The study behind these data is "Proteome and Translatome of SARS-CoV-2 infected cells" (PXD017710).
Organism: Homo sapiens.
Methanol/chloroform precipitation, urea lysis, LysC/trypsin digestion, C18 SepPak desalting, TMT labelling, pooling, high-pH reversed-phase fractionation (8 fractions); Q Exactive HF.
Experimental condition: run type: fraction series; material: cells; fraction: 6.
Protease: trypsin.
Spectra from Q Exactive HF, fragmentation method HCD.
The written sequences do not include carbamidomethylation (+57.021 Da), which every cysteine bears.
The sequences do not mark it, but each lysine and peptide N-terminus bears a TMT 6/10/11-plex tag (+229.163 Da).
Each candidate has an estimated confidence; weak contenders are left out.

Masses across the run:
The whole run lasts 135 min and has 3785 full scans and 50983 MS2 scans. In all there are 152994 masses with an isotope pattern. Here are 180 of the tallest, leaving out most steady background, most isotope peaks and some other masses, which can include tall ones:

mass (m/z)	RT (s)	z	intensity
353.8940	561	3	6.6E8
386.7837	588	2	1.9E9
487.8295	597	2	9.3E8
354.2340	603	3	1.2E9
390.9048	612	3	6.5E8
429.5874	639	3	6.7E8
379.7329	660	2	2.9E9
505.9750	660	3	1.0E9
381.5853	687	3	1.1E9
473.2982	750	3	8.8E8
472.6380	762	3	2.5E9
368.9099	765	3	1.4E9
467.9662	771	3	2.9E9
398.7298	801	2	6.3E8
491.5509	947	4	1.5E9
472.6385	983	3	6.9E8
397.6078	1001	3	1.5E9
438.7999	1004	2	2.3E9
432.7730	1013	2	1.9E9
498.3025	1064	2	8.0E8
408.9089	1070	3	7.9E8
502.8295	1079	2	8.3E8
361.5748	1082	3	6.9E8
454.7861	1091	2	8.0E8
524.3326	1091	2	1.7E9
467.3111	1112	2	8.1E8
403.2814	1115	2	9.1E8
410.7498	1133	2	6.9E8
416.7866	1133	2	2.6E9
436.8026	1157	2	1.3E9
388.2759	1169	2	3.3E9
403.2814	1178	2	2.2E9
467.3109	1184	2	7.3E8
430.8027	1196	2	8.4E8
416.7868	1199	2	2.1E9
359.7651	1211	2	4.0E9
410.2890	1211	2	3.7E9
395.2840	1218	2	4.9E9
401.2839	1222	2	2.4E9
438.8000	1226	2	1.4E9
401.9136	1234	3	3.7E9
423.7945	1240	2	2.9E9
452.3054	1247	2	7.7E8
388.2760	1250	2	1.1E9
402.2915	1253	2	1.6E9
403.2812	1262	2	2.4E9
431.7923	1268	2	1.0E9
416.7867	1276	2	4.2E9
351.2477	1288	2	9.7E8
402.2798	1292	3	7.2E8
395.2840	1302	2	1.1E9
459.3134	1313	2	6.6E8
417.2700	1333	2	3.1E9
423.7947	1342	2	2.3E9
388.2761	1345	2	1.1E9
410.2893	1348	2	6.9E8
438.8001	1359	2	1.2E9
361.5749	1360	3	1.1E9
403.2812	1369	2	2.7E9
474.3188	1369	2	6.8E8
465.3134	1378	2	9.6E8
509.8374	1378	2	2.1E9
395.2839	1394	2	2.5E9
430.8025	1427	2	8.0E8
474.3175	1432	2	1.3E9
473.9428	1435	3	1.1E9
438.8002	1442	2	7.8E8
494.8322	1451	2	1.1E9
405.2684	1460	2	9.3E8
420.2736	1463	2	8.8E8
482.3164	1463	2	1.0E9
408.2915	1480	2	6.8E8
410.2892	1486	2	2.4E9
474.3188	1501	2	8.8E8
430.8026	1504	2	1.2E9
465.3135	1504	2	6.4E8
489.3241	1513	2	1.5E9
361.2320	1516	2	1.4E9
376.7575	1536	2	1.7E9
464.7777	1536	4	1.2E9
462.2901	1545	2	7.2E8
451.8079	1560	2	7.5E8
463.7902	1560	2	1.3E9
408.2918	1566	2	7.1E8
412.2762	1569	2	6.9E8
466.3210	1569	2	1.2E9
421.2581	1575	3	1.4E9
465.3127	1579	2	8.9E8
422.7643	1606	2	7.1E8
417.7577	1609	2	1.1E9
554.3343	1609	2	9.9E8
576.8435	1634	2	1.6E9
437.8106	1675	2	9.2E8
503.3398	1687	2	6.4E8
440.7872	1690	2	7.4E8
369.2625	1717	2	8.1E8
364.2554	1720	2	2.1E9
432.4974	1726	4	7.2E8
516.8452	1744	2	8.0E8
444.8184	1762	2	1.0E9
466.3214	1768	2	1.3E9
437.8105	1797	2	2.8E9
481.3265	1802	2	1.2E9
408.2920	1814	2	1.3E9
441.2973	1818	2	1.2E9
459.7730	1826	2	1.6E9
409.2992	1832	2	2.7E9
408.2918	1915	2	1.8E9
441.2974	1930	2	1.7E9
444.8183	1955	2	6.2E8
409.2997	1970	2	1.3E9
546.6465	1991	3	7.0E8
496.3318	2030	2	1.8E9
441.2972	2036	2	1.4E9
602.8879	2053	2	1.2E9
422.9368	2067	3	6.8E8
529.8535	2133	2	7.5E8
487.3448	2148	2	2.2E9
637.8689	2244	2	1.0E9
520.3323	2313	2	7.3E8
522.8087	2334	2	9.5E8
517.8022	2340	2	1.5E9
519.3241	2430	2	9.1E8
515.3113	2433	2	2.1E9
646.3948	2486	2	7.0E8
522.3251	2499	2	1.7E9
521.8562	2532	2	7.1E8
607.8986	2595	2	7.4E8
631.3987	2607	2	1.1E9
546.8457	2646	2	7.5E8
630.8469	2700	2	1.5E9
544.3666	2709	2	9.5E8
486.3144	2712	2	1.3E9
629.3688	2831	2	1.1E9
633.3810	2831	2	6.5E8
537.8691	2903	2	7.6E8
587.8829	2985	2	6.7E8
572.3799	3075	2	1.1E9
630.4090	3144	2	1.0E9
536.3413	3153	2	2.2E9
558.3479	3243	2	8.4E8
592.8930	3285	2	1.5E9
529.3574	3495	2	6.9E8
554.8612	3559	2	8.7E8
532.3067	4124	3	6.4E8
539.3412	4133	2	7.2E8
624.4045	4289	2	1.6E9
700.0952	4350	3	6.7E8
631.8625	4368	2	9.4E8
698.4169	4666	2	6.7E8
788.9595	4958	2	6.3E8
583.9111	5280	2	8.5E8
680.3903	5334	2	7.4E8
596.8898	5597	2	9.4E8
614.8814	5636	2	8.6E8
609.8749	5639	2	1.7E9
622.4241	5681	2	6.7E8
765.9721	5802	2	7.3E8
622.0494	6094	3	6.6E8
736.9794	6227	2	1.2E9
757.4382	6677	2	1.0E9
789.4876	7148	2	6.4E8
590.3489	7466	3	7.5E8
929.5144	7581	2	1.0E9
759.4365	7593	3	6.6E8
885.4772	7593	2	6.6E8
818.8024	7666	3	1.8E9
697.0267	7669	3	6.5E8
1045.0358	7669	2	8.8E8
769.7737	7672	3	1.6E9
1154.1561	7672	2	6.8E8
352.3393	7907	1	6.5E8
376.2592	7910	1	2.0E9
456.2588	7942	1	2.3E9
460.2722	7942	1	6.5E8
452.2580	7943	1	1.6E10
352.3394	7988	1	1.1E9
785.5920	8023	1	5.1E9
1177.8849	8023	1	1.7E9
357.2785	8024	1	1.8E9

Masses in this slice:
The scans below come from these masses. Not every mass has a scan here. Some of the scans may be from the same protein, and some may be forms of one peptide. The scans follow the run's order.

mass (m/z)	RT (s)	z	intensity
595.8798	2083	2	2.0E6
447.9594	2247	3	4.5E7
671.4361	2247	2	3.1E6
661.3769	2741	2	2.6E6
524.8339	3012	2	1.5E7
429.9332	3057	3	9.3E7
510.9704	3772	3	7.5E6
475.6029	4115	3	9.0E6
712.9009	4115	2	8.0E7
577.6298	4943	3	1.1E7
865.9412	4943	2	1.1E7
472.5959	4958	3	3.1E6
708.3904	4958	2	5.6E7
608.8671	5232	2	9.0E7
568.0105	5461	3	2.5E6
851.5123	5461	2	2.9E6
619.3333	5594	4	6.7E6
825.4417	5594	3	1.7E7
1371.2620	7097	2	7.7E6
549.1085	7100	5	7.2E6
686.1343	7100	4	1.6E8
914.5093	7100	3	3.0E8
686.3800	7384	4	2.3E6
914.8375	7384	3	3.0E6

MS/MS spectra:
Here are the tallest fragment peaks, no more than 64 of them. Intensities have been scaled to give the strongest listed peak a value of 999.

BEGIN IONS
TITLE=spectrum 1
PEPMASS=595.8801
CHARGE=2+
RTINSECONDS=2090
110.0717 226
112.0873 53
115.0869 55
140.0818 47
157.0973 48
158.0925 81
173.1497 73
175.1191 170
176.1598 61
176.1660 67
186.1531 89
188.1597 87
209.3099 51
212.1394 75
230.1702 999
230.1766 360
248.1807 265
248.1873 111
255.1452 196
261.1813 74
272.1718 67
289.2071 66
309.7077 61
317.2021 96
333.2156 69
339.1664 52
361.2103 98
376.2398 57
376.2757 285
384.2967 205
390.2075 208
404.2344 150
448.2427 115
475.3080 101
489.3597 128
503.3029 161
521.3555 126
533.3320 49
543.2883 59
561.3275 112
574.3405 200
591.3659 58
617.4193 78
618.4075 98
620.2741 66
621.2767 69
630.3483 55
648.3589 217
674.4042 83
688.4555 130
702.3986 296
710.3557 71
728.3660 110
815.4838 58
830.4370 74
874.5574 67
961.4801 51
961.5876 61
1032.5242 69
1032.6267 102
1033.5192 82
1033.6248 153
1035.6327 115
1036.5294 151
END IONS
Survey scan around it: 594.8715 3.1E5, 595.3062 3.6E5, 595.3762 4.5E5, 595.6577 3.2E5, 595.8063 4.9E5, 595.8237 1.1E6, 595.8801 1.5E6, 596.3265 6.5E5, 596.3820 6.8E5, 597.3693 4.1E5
Plausible peptides: {"SSVAQIK": "more likely than not, 80%"}
Identified fragments: 230.1702 tag ion; 289.2071 a1; 317.2021 b1; 376.2398 a2; 376.2757 y1; 404.2344 b2; 475.3080 a3; 489.3597 y2; 503.3029 b3; 574.3405 b4; 617.4193 y3; 674.4042 a5; 688.4555 y4; 702.3986 b5; 815.4838 b6; 874.5574 y6
Likely also present: MSLSPSSPR, charge 2, m/z 595.83; its peaks: 175.1191 y1; 272.1718 y2; 448.2427 b2; 543.2883 y5; 561.3275 b3; 648.3589 b4; 830.4370 y8

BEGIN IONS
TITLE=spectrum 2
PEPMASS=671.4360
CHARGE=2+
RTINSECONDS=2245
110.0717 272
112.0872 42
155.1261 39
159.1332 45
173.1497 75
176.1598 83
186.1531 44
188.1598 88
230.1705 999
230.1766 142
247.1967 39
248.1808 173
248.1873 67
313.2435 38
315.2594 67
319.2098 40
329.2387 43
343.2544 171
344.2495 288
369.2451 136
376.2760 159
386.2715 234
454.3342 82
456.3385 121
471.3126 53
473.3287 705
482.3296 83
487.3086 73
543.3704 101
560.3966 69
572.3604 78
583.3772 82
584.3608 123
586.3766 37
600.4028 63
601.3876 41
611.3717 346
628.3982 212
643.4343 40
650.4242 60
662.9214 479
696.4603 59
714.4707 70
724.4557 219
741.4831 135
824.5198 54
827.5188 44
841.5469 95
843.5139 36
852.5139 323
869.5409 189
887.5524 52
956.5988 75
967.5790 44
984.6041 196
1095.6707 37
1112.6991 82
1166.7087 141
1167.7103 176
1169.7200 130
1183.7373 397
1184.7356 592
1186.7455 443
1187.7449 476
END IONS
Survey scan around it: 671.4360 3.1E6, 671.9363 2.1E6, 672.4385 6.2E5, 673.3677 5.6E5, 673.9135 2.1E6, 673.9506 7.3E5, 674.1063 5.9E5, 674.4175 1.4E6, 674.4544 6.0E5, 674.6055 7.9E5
Plausible peptides: {"RIEIQPK": "almost certain, 99%"}
Identified fragments: 112.0872 imm(R-NH3); 230.1705 tag ion; 376.2760 y1; 386.2715 b1; 473.3287 y2; 482.3296 b2-NH3; 583.3772 y3-H2O; 584.3608 y3-NH3; 600.4028 a3; 601.3876 y3; 611.3717 b3-NH3; 628.3982 b3; 662.9214 prec-NH3++; 696.4603 y4-H2O; 714.4707 y4; 724.4557 b4-NH3; 741.4831 b4; 841.5469 a5; 843.5139 y5; 852.5139 b5-NH3; 869.5409 b5; 956.5988 y6

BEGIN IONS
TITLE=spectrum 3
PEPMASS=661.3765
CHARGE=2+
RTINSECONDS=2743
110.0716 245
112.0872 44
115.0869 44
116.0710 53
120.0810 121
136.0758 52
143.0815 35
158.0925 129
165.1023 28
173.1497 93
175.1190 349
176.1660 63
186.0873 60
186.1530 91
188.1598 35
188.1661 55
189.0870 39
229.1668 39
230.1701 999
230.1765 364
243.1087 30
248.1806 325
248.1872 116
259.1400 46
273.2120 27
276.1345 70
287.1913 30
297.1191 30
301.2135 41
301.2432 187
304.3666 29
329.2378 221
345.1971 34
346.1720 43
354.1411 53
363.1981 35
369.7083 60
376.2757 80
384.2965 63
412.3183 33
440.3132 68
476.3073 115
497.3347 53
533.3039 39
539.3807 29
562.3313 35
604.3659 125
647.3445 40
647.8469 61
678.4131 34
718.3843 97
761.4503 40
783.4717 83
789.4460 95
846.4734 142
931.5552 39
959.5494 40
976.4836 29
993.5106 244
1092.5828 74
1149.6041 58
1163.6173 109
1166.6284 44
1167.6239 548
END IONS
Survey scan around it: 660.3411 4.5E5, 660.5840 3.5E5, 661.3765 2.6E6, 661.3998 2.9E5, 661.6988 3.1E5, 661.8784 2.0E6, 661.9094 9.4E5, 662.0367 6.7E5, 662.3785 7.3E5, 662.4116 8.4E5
Plausible peptides: {"VFQGQGLSTR": "almost certain, 99%"}
Identified fragments: 112.0872 imm(R-NH3); 120.0810 imm(F); 158.0925 y1-NH3; 175.1190 y1; 230.1701 tag ion; 243.1087 int GQG; 259.1400 y2-NH3; 301.2432 a1; 329.2378 b1; 346.1720 y3-NH3; 363.1981 y3; 476.3073 b2; 533.3039 y5; 604.3659 b3; 718.3843 y7; 761.4503 a5; 789.4460 b5; 846.4734 b6; 931.5552 a7; 959.5494 b7; 976.4836 y9-NH3; 993.5106 y9

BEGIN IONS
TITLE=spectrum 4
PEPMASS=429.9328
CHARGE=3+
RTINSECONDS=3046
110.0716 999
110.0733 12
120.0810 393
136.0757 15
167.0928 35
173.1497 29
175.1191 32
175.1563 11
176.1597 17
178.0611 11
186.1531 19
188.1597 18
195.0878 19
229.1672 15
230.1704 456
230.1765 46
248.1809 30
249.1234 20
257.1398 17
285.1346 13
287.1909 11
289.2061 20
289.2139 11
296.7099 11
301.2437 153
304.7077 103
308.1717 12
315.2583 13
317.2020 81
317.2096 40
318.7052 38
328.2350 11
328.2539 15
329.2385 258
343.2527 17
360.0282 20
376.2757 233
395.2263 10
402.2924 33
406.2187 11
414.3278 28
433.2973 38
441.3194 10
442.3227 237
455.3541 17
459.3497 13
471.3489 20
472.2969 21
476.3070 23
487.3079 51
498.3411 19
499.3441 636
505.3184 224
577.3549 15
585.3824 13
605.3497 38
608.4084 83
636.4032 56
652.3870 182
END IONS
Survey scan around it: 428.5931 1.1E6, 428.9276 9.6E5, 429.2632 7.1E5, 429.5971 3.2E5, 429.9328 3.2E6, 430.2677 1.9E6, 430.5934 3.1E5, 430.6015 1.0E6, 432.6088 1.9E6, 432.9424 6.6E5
Plausible peptides: {"VLGHFEK": "almost certain, 99%"}
Identified fragments: 110.0716 imm(H); 120.0810 imm(F); 167.0928 int GH-CO; 195.0878 int GH; 230.1704 tag ion; 257.1398 int HF-CO; 285.1346 int HF; 301.2437 a1; 308.1717 int LGH; 318.7052 b4++; 329.2385 b1; 376.2757 y1; 395.2263 y4++; 414.3278 a2; 442.3227 b2; 471.3489 a3; 487.3079 y2-H2O; 499.3441 b3; 505.3184 y2; 608.4084 a4; 636.4032 b4; 652.3870 y3

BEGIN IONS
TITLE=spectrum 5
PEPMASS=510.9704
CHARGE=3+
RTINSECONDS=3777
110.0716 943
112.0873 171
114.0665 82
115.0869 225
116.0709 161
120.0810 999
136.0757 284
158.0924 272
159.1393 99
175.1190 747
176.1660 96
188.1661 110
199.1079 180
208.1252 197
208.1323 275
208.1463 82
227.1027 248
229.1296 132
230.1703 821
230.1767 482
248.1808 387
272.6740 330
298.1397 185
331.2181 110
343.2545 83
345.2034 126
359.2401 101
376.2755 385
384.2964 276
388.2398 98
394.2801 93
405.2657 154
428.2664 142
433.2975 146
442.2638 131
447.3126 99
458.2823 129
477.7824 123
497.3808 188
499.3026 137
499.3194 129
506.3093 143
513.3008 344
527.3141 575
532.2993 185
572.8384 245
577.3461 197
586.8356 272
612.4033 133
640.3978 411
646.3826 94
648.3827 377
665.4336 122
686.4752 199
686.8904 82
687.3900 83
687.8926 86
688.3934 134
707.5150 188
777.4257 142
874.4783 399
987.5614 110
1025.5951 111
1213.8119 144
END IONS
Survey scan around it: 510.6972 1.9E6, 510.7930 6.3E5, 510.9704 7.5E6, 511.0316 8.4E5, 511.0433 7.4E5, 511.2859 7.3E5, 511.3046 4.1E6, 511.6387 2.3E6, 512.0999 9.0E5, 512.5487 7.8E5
Plausible peptides: {"TGRLPEAAFLAR": "almost certain, 99%"}
Identified fragments: 112.0873 imm(R-NH3); 120.0810 imm(F); 158.0924 y1-NH3; 175.1190 y1; 199.1079 int PE-CO; 227.1027 int PE; 229.1296 y2-NH3; 230.1703 tag ion; 272.6740 b3++; 298.1397 int PEA; 331.2181 b1; 359.2401 y3; 388.2398 b2; 442.2638 b6++; 477.7824 b7++; 506.3093 y4; 513.3008 b8++; 527.3141 b3-NH3; 577.3461 y5; 586.8356 b9++; 640.3978 b4-NH3; 648.3827 y6; 777.4257 y7; 874.4783 y8; 987.5614 y9; 1025.5951 b8

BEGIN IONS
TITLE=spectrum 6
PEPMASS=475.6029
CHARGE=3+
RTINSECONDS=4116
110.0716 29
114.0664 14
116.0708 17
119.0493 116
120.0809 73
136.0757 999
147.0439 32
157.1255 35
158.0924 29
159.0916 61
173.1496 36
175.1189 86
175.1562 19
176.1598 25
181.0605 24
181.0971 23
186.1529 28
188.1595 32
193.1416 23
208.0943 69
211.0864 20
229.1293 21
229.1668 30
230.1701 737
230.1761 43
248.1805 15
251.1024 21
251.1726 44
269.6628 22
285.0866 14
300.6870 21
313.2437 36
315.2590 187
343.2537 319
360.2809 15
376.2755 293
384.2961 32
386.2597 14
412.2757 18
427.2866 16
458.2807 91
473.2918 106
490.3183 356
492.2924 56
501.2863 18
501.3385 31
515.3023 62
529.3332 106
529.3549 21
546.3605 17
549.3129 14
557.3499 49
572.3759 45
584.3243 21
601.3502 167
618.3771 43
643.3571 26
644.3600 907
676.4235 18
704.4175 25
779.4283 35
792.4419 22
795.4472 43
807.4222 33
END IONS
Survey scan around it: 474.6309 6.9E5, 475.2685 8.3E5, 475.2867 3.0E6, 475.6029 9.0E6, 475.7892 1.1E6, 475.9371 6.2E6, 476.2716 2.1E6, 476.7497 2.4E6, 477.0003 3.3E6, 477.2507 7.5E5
Plausible peptides: {"IWDYQNK": "almost certain, 99%"}
Identified fragments: 136.0757 imm(Y); 159.0916 imm(W); 230.1701 tag ion; 315.2590 a1; 343.2537 b1; 376.2755 y1; 473.2918 y2-NH3; 490.3183 y2; 501.3385 a2; 529.3332 b2; 601.3502 y3-NH3; 618.3771 y3; 644.3600 b3; 779.4283 a4; 807.4222 b4

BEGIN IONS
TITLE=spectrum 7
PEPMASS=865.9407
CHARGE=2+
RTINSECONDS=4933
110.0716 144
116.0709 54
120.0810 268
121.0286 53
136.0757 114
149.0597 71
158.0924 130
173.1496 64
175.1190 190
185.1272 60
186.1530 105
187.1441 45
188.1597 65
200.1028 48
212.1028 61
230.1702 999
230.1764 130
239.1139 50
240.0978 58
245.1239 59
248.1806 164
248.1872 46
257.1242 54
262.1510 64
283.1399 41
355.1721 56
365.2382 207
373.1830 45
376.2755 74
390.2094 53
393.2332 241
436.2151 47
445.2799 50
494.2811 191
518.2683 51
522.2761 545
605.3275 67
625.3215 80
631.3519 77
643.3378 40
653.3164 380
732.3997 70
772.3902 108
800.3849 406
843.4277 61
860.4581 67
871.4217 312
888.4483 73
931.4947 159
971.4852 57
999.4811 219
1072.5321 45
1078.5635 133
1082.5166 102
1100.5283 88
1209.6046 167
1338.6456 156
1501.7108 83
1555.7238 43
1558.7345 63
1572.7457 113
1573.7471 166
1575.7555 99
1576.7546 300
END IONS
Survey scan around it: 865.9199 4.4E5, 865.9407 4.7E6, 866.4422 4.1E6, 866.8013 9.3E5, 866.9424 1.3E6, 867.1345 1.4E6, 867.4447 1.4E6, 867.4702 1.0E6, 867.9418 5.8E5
Plausible peptides: {"YEMFAQTLQQSR": "almost certain, 99%"}
Identified fragments: 120.0810 imm(F); 136.0757 imm(Y); 158.0924 y1-NH3; 175.1190 y1; 200.1028 int AQ; 230.1702 tag ion; 245.1239 y2-NH3; 257.1242 int QQ; 262.1510 y2; 365.2382 a1; 373.1830 y3-NH3; 390.2094 y3; 393.2332 b1; 494.2811 a2; 518.2683 y4; 522.2761 b2; 625.3215 a3; 631.3519 y5; 653.3164 b3; 732.3997 y6; 772.3902 a4; 800.3849 b4; 843.4277 y7-NH3; 860.4581 y7; 871.4217 b5; 931.4947 y8; 971.4852 a6; 999.4811 b6; 1072.5321 a7; 1078.5635 y9; 1082.5166 b7-H2O; 1100.5283 b7; 1209.6046 y10; 1338.6456 y11

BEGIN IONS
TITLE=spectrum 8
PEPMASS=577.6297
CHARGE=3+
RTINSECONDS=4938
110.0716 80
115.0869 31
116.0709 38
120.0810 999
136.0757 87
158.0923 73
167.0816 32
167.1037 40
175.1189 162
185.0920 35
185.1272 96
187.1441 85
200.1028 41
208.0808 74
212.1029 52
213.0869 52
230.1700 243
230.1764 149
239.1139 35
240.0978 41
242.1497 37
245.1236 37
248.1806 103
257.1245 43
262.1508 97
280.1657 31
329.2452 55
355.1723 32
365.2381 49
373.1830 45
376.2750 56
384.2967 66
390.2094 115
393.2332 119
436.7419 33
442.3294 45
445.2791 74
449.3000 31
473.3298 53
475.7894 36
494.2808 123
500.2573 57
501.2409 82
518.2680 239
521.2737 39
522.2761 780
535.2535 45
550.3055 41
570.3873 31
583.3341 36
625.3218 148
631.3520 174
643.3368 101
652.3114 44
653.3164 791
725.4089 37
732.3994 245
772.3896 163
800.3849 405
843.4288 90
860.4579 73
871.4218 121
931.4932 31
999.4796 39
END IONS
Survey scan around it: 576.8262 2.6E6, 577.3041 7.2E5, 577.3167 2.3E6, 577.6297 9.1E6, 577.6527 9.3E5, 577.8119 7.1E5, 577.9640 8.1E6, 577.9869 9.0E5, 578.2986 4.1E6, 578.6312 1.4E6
The same neutral mass as scan 7, in a different charge state and at about the same time. The peaks in common include that scan's y1, y2, y3, y4, y5, y6, y7 and y8.
Plausible peptides: {"YEMFAQTLQQSR": "almost certain, 99%"}
Identified fragments: 120.0810 imm(F); 136.0757 imm(Y); 158.0923 y1-NH3; 175.1189 y1; 200.1028 int AQ; 230.1700 tag ion; 242.1497 int LQ; 245.1236 y2-NH3; 257.1245 int QQ; 262.1508 y2; 365.2381 a1; 373.1830 y3-NH3; 390.2094 y3; 393.2332 b1; 494.2808 a2; 500.2573 y4-H2O; 501.2409 y4-NH3; 518.2680 y4; 522.2761 b2; 625.3218 a3; 631.3520 y5; 653.3164 b3; 732.3994 y6; 772.3896 a4; 800.3849 b4; 843.4288 y7-NH3; 860.4579 y7; 871.4218 b5; 931.4932 y8; 999.4796 b6

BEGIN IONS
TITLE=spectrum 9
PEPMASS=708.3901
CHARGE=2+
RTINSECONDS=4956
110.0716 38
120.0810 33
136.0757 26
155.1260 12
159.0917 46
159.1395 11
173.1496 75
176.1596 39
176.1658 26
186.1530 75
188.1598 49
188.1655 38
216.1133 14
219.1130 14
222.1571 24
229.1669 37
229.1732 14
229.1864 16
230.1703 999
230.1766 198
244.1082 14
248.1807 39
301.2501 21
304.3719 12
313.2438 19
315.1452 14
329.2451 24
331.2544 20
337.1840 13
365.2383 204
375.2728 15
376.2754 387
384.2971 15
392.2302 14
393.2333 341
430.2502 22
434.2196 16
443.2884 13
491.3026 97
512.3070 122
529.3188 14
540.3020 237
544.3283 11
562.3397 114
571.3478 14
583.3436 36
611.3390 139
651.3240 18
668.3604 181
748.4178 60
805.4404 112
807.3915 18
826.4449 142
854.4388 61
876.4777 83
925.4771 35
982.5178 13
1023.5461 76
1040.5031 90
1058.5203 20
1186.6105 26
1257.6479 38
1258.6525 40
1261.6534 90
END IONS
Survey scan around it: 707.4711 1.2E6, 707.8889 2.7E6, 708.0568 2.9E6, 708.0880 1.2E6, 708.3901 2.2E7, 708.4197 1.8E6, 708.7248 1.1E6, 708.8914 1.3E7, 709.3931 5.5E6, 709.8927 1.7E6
Plausible peptides: {"YFAGWADK": "almost certain, 99%"}
Identified fragments: 120.0810 imm(F); 136.0757 imm(Y); 159.0917 imm(W); 216.1133 int GW-CO; 219.1130 int FA; 230.1703 tag ion; 244.1082 int GW; 315.1452 int AGW; 365.2383 a1; 376.2754 y1; 393.2333 b1; 491.3026 y2; 512.3070 a2; 540.3020 b2; 544.3283 y3-H2O; 562.3397 y3; 583.3436 a3; 611.3390 b3; 668.3604 b4; 748.4178 y4; 805.4404 y5; 826.4449 a5; 854.4388 b5; 876.4777 y6; 925.4771 b6; 1023.5461 y7; 1040.5031 b7

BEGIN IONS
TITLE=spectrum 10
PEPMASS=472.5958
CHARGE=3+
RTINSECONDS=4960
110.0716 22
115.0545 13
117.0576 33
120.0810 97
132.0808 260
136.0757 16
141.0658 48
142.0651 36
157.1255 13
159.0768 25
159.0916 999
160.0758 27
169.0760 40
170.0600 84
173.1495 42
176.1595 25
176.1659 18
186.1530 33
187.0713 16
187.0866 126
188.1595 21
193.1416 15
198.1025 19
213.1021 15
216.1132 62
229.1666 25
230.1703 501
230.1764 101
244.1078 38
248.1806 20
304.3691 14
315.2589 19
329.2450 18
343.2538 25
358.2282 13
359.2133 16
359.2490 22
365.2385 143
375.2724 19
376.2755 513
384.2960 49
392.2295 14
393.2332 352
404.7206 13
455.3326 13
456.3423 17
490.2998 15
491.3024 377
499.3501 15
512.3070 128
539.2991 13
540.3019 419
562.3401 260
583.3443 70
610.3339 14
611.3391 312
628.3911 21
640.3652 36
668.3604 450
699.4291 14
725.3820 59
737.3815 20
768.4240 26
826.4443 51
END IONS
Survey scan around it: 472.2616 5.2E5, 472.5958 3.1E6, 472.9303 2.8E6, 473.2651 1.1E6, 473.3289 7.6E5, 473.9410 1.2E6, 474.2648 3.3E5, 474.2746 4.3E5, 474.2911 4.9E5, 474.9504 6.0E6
The same neutral mass as scan 9, at another charge and at about the same time. Recurring here: that scan's b1, b2, b3, b4, y1, y2 and y3.
Plausible peptides: {"YFAGWADK": "almost certain, 99%"}
Identified fragments: 120.0810 imm(F); 136.0757 imm(Y); 159.0768 int AD-CO; 159.0916 imm(W); 187.0713 int AD; 216.1132 int GW-CO; 230.1703 tag ion; 244.1078 int GW; 359.2490 y1-NH3; 365.2385 a1; 376.2755 y1; 393.2332 b1; 491.3024 y2; 512.3070 a2; 540.3019 b2; 562.3401 y3; 583.3443 a3; 611.3391 b3; 640.3652 a4; 668.3604 b4

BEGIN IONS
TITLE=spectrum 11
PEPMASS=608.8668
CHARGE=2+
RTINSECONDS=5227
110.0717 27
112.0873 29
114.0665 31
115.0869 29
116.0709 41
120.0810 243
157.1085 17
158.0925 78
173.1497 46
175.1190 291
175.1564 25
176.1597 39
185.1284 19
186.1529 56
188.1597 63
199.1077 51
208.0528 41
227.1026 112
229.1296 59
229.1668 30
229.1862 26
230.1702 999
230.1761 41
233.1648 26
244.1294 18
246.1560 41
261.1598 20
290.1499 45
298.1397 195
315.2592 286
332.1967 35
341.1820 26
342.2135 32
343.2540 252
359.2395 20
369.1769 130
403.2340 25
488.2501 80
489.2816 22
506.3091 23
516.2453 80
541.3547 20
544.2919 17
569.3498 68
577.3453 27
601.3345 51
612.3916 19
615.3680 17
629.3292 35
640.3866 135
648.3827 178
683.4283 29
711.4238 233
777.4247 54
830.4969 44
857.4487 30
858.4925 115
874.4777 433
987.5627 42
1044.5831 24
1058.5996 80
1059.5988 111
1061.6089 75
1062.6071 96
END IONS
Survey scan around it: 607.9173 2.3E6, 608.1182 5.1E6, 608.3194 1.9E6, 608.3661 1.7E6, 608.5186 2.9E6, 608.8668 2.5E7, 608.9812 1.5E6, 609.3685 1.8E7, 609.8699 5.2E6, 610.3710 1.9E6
Against scan 5, the neutral mass is about 314.17 Da lighter. Shared peaks include that scan's y1, y3, y4, y5, y6, y7 and y8. Moved by the same mass: scan 5's b8 to 711.4238 (b5 here).
Plausible peptides: {"LPEAAFLAR": "almost certain, 99%"}
Identified fragments: 112.0873 imm(R-NH3); 120.0810 imm(F); 157.1085 y1-H2O; 158.0925 y1-NH3; 175.1190 y1; 185.1284 int LA; 199.1077 int PE-CO; 227.1026 int PE; 229.1296 y2-NH3; 230.1702 tag ion; 233.1648 int FL-CO; 246.1560 y2; 261.1598 int FL; 290.1499 int AAF; 298.1397 int PEA; 315.2592 a1; 332.1967 int AFL; 342.2135 y3-NH3; 343.2540 b1; 359.2395 y3; 369.1769 int PEAA; 403.2340 int AAFL; 489.2816 y4-NH3; 506.3091 y4; 516.2453 int PEAAF; 541.3547 a3; 569.3498 b3; 577.3453 y5; 612.3916 a4; 629.3292 int PEAAFL; 640.3866 b4; 648.3827 y6; 683.4283 a5; 711.4238 b5; 777.4247 y7; 830.4969 a6; 857.4487 y8-NH3; 858.4925 b6; 874.4777 y8

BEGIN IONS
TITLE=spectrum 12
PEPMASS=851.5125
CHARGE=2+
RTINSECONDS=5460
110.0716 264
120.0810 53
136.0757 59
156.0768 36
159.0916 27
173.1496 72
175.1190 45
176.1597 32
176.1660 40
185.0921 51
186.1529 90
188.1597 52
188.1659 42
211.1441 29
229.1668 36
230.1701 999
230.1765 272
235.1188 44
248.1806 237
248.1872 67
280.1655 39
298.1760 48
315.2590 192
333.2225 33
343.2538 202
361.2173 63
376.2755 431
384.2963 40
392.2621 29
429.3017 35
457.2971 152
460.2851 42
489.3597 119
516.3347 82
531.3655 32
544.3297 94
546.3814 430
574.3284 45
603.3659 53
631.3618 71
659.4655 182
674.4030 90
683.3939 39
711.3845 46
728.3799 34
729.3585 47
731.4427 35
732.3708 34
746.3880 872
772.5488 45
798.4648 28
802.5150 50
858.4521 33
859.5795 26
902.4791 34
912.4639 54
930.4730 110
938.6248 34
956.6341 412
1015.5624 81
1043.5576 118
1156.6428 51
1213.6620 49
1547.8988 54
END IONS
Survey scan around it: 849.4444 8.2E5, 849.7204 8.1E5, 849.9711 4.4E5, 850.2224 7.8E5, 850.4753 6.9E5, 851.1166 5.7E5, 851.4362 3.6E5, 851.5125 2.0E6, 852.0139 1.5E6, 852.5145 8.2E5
Plausible peptides: {"LNSSDPSLIGLK": "almost certain, 99%"}
Identified fragments: 185.0921 int PS; 230.1701 tag ion; 280.1655 int PSL-H2O; 298.1760 int PSL; 315.2590 a1; 343.2538 b1; 376.2755 y1; 429.3017 a2; 457.2971 b2; 489.3597 y2; 516.3347 a3; 544.3297 b3; 546.3814 y3; 603.3659 a4; 631.3618 b4; 659.4655 y4; 728.3799 b5-H2O; 729.3585 b5-NH3; 746.3880 b5; 772.5488 y5; 859.5795 y6; 902.4791 a7; 912.4639 b7-H2O; 930.4730 b7; 938.6248 y7-H2O; 956.6341 y7; 1015.5624 a8; 1043.5576 b8; 1156.6428 b9; 1213.6620 b10

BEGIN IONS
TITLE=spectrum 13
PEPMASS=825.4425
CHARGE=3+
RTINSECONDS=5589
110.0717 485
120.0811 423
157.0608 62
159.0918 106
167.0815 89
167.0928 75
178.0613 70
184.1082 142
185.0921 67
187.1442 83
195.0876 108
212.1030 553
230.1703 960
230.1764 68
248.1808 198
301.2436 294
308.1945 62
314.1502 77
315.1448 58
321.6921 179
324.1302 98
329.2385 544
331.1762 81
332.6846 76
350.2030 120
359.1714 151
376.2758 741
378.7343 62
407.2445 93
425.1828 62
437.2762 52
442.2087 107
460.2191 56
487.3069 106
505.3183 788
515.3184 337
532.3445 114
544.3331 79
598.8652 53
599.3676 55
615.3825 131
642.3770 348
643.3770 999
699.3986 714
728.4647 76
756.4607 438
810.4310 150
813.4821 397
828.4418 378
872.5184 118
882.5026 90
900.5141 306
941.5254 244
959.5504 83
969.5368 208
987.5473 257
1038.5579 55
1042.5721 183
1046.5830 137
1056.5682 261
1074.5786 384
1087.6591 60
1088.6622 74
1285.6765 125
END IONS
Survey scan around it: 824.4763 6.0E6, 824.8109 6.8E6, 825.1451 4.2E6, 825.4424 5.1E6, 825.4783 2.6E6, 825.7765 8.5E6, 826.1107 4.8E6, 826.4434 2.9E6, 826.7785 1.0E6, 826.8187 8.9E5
Plausible peptides: {"VWQLGSSSPNFTLEGHEK": "almost certain, 99%"}
Identified fragments: 110.0717 imm(H); 120.0811 imm(F); 159.0918 imm(W); 167.0815 int SP-H2O; 167.0928 int GH-CO; 184.1082 int PN-CO; 185.0921 int SP; 195.0876 int GH; 212.1030 int PN; 230.1703 tag ion; 301.2436 a1; 315.1448 int WQ; 321.6921 y3++; 324.1302 int EGH; 329.2385 b1; 350.2030 y4++; 359.1714 int PNF; 376.2758 y1; 460.2191 int PNFT; 487.3069 y2-H2O; 505.3183 y2; 515.3184 b2; 615.3825 a3; 642.3770 y3; 643.3770 b3; 699.3986 y4; 728.4647 a4; 756.4607 b4; 810.4310 y5-H2O; 813.4821 b5; 828.4418 y5; 872.5184 a6; 882.5026 b6-H2O; 900.5141 b6; 941.5254 y6; 959.5504 a7; 969.5368 b7-H2O; 987.5473 b7; 1042.5721 y7; 1046.5830 a8; 1056.5682 b8-H2O; 1074.5786 b8; 1285.6765 b10

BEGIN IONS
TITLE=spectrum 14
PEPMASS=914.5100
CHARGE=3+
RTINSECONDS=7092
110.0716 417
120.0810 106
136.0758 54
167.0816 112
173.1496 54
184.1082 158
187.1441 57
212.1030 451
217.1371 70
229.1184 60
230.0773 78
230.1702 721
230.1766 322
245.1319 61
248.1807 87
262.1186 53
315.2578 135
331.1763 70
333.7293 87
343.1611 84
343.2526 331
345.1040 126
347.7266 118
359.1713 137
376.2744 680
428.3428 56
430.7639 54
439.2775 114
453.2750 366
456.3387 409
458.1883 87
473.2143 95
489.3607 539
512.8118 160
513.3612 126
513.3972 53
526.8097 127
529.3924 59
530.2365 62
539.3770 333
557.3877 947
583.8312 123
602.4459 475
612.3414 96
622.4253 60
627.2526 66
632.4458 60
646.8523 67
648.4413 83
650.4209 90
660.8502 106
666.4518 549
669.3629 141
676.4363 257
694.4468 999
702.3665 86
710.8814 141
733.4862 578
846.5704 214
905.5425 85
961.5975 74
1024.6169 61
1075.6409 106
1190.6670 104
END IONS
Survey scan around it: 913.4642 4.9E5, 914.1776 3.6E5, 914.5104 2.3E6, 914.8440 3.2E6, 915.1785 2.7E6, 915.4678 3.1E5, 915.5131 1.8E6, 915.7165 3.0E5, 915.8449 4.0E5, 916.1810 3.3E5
Plausible peptides: {"IITHPNFNGNTLDNDIMLIK": "almost certain, 99%"}
Identified fragments: 110.0716 imm(H); 120.0810 imm(F); 184.1082 int PN-CO; 212.1030 int PN; 217.1371 int IM-CO; 229.1184 int LD; 230.0773 int DN; 230.1702 tag ion; 245.1319 int IM; 262.1186 int NF; 315.2578 a1; 343.1611 int LDN; 343.2526 b1; 345.1040 int DND; 347.7266 b4++; 359.1713 int PNF; 376.2744 y1; 428.3428 a2; 453.2750 b6++; 456.3387 b2; 458.1883 int LDND; 473.2143 int PNFN; 489.3607 y2; 526.8097 b7++; 529.3924 a3; 530.2365 int PNFNG; 539.3770 b3-H2O; 557.3877 b3; 583.8312 b8++; 602.4459 y3; 612.3414 b9++; 660.8502 b10-NH3++; 666.4518 a4; 669.3629 b10++; 676.4363 b4-H2O; 694.4468 b4; 710.8814 b11-H2O++; 733.4862 y4; 846.5704 y5; 905.5425 b6; 961.5975 y6; 1075.6409 y7; 1190.6670 y8

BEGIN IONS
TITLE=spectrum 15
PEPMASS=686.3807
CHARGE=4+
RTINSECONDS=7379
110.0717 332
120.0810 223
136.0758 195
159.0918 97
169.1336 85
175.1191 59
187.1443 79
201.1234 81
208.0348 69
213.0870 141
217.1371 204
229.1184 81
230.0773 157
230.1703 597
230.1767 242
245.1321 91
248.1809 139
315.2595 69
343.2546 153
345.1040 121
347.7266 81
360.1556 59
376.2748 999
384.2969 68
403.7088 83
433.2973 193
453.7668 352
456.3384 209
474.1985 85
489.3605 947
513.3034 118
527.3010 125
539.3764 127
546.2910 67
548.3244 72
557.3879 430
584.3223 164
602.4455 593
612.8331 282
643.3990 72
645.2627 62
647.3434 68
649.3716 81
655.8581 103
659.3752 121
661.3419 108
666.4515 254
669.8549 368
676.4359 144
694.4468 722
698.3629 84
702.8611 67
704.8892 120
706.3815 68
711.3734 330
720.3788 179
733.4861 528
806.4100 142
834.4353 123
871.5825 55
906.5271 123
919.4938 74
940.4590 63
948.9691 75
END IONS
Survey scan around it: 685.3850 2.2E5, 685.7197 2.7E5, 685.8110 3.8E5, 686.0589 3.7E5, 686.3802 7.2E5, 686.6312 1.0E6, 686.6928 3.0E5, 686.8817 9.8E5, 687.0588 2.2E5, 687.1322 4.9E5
Compared with scan 14, this peptide measures about 0.99 Da heavier. Recurring here: that scan's b2, b3, b4, b4++, y1, y2, y3 and y4. Shifted by that mass, divided by the ion's charge: that scan's b6 to 906.5271, b6++ to 453.7668, b7++ to 527.3010, b8++ to 584.3223, b9++ to 612.8331.
Plausible peptides: {"IITHPN[Deamidated]FNGNTLDNDIMLIK": "highly likely, 95%"}
Identified fragments: 110.0717 imm(H); 120.0810 imm(F); 201.1234 int LD-CO; 213.0870 int PN[Deamidated]; 217.1371 int IM-CO; 229.1184 int LD; 230.0773 int DN; 230.1703 tag ion; 245.1321 int IM; 315.2595 a1; 343.2546 b1; 345.1040 int DND; 347.7266 b4++; 360.1556 int PN[Deamidated]F; 376.2748 y1; 453.7668 b6++; 456.3384 b2; 474.1985 int PN[Deamidated]FN; 489.3605 y2; 527.3010 b7++; 539.3764 b3-H2O; 557.3879 b3; 584.3223 b8++; 602.4455 y3; 612.8331 b9++; 645.2627 int PN[Deamidated]FNGN; 661.3419 b10-NH3++; 666.4515 a4; 669.8549 b10++; 676.4359 b4-H2O; 694.4468 b4; 711.3734 b11-H2O++; 720.3788 b11++; 733.4861 y4; 834.4353 b13++; 906.5271 b6; 940.4590 b15-NH3++; 948.9691 b15++

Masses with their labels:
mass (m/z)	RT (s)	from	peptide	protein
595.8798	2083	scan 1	SSVAQIK (uncertain)	-
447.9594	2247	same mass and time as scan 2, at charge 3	RIEIQPK	COPB2
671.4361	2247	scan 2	RIEIQPK	COPB2
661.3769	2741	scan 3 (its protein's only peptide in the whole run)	VFQGQGLSTR	ADGRE5 (rests on one peptide)
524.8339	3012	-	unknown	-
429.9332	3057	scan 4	VLGHFEK	PNPLA6 (or a close relative)
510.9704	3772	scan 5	TGRLPEAAFLAR	COPB2
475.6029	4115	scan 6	IWDYQNK	COPB2
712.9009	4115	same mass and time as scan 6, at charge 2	IWDYQNK	COPB2
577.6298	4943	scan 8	YEMFAQTLQQSR	VCP
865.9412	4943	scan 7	YEMFAQTLQQSR	VCP
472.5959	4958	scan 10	YFAGWADK	ALDH1B1 (or a close relative)
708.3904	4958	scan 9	YFAGWADK	ALDH1B1 (or a close relative)
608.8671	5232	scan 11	LPEAAFLAR	COPB2
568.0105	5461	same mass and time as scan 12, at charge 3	LNSSDPSLIGLK	DDX20
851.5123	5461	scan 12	LNSSDPSLIGLK	DDX20
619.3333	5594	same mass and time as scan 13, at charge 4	VWQLGSSSPNFTLEGHEK	COPB2
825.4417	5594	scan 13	VWQLGSSSPNFTLEGHEK	COPB2
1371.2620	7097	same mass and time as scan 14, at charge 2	IITHPNFNGNTLDNDIMLIK	Trypsin (P00761) of Sus scrofa, a contaminant
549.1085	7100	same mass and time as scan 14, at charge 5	IITHPNFNGNTLDNDIMLIK	Trypsin (P00761) of Sus scrofa, a contaminant
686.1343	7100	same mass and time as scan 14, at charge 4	IITHPNFNGNTLDNDIMLIK	Trypsin (P00761) of Sus scrofa, a contaminant
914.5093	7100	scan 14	IITHPNFNGNTLDNDIMLIK	Trypsin (P00761) of Sus scrofa, a contaminant
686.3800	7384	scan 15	IITHPN[Deamidated]FNGNTLDNDIMLIK	Trypsin (P00761) of Sus scrofa, a contaminant
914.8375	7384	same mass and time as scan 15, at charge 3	IITHPN[Deamidated]FNGNTLDNDIMLIK	Trypsin (P00761) of Sus scrofa, a contaminant

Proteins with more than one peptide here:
- Scans 2, 5, 6, 11 and 13: 5 peptides of Coatomer subunit beta' (COPB2, P35606). These scans cover residues 169-186, 213-219, 460-466 and 748-759 of its 906 residues.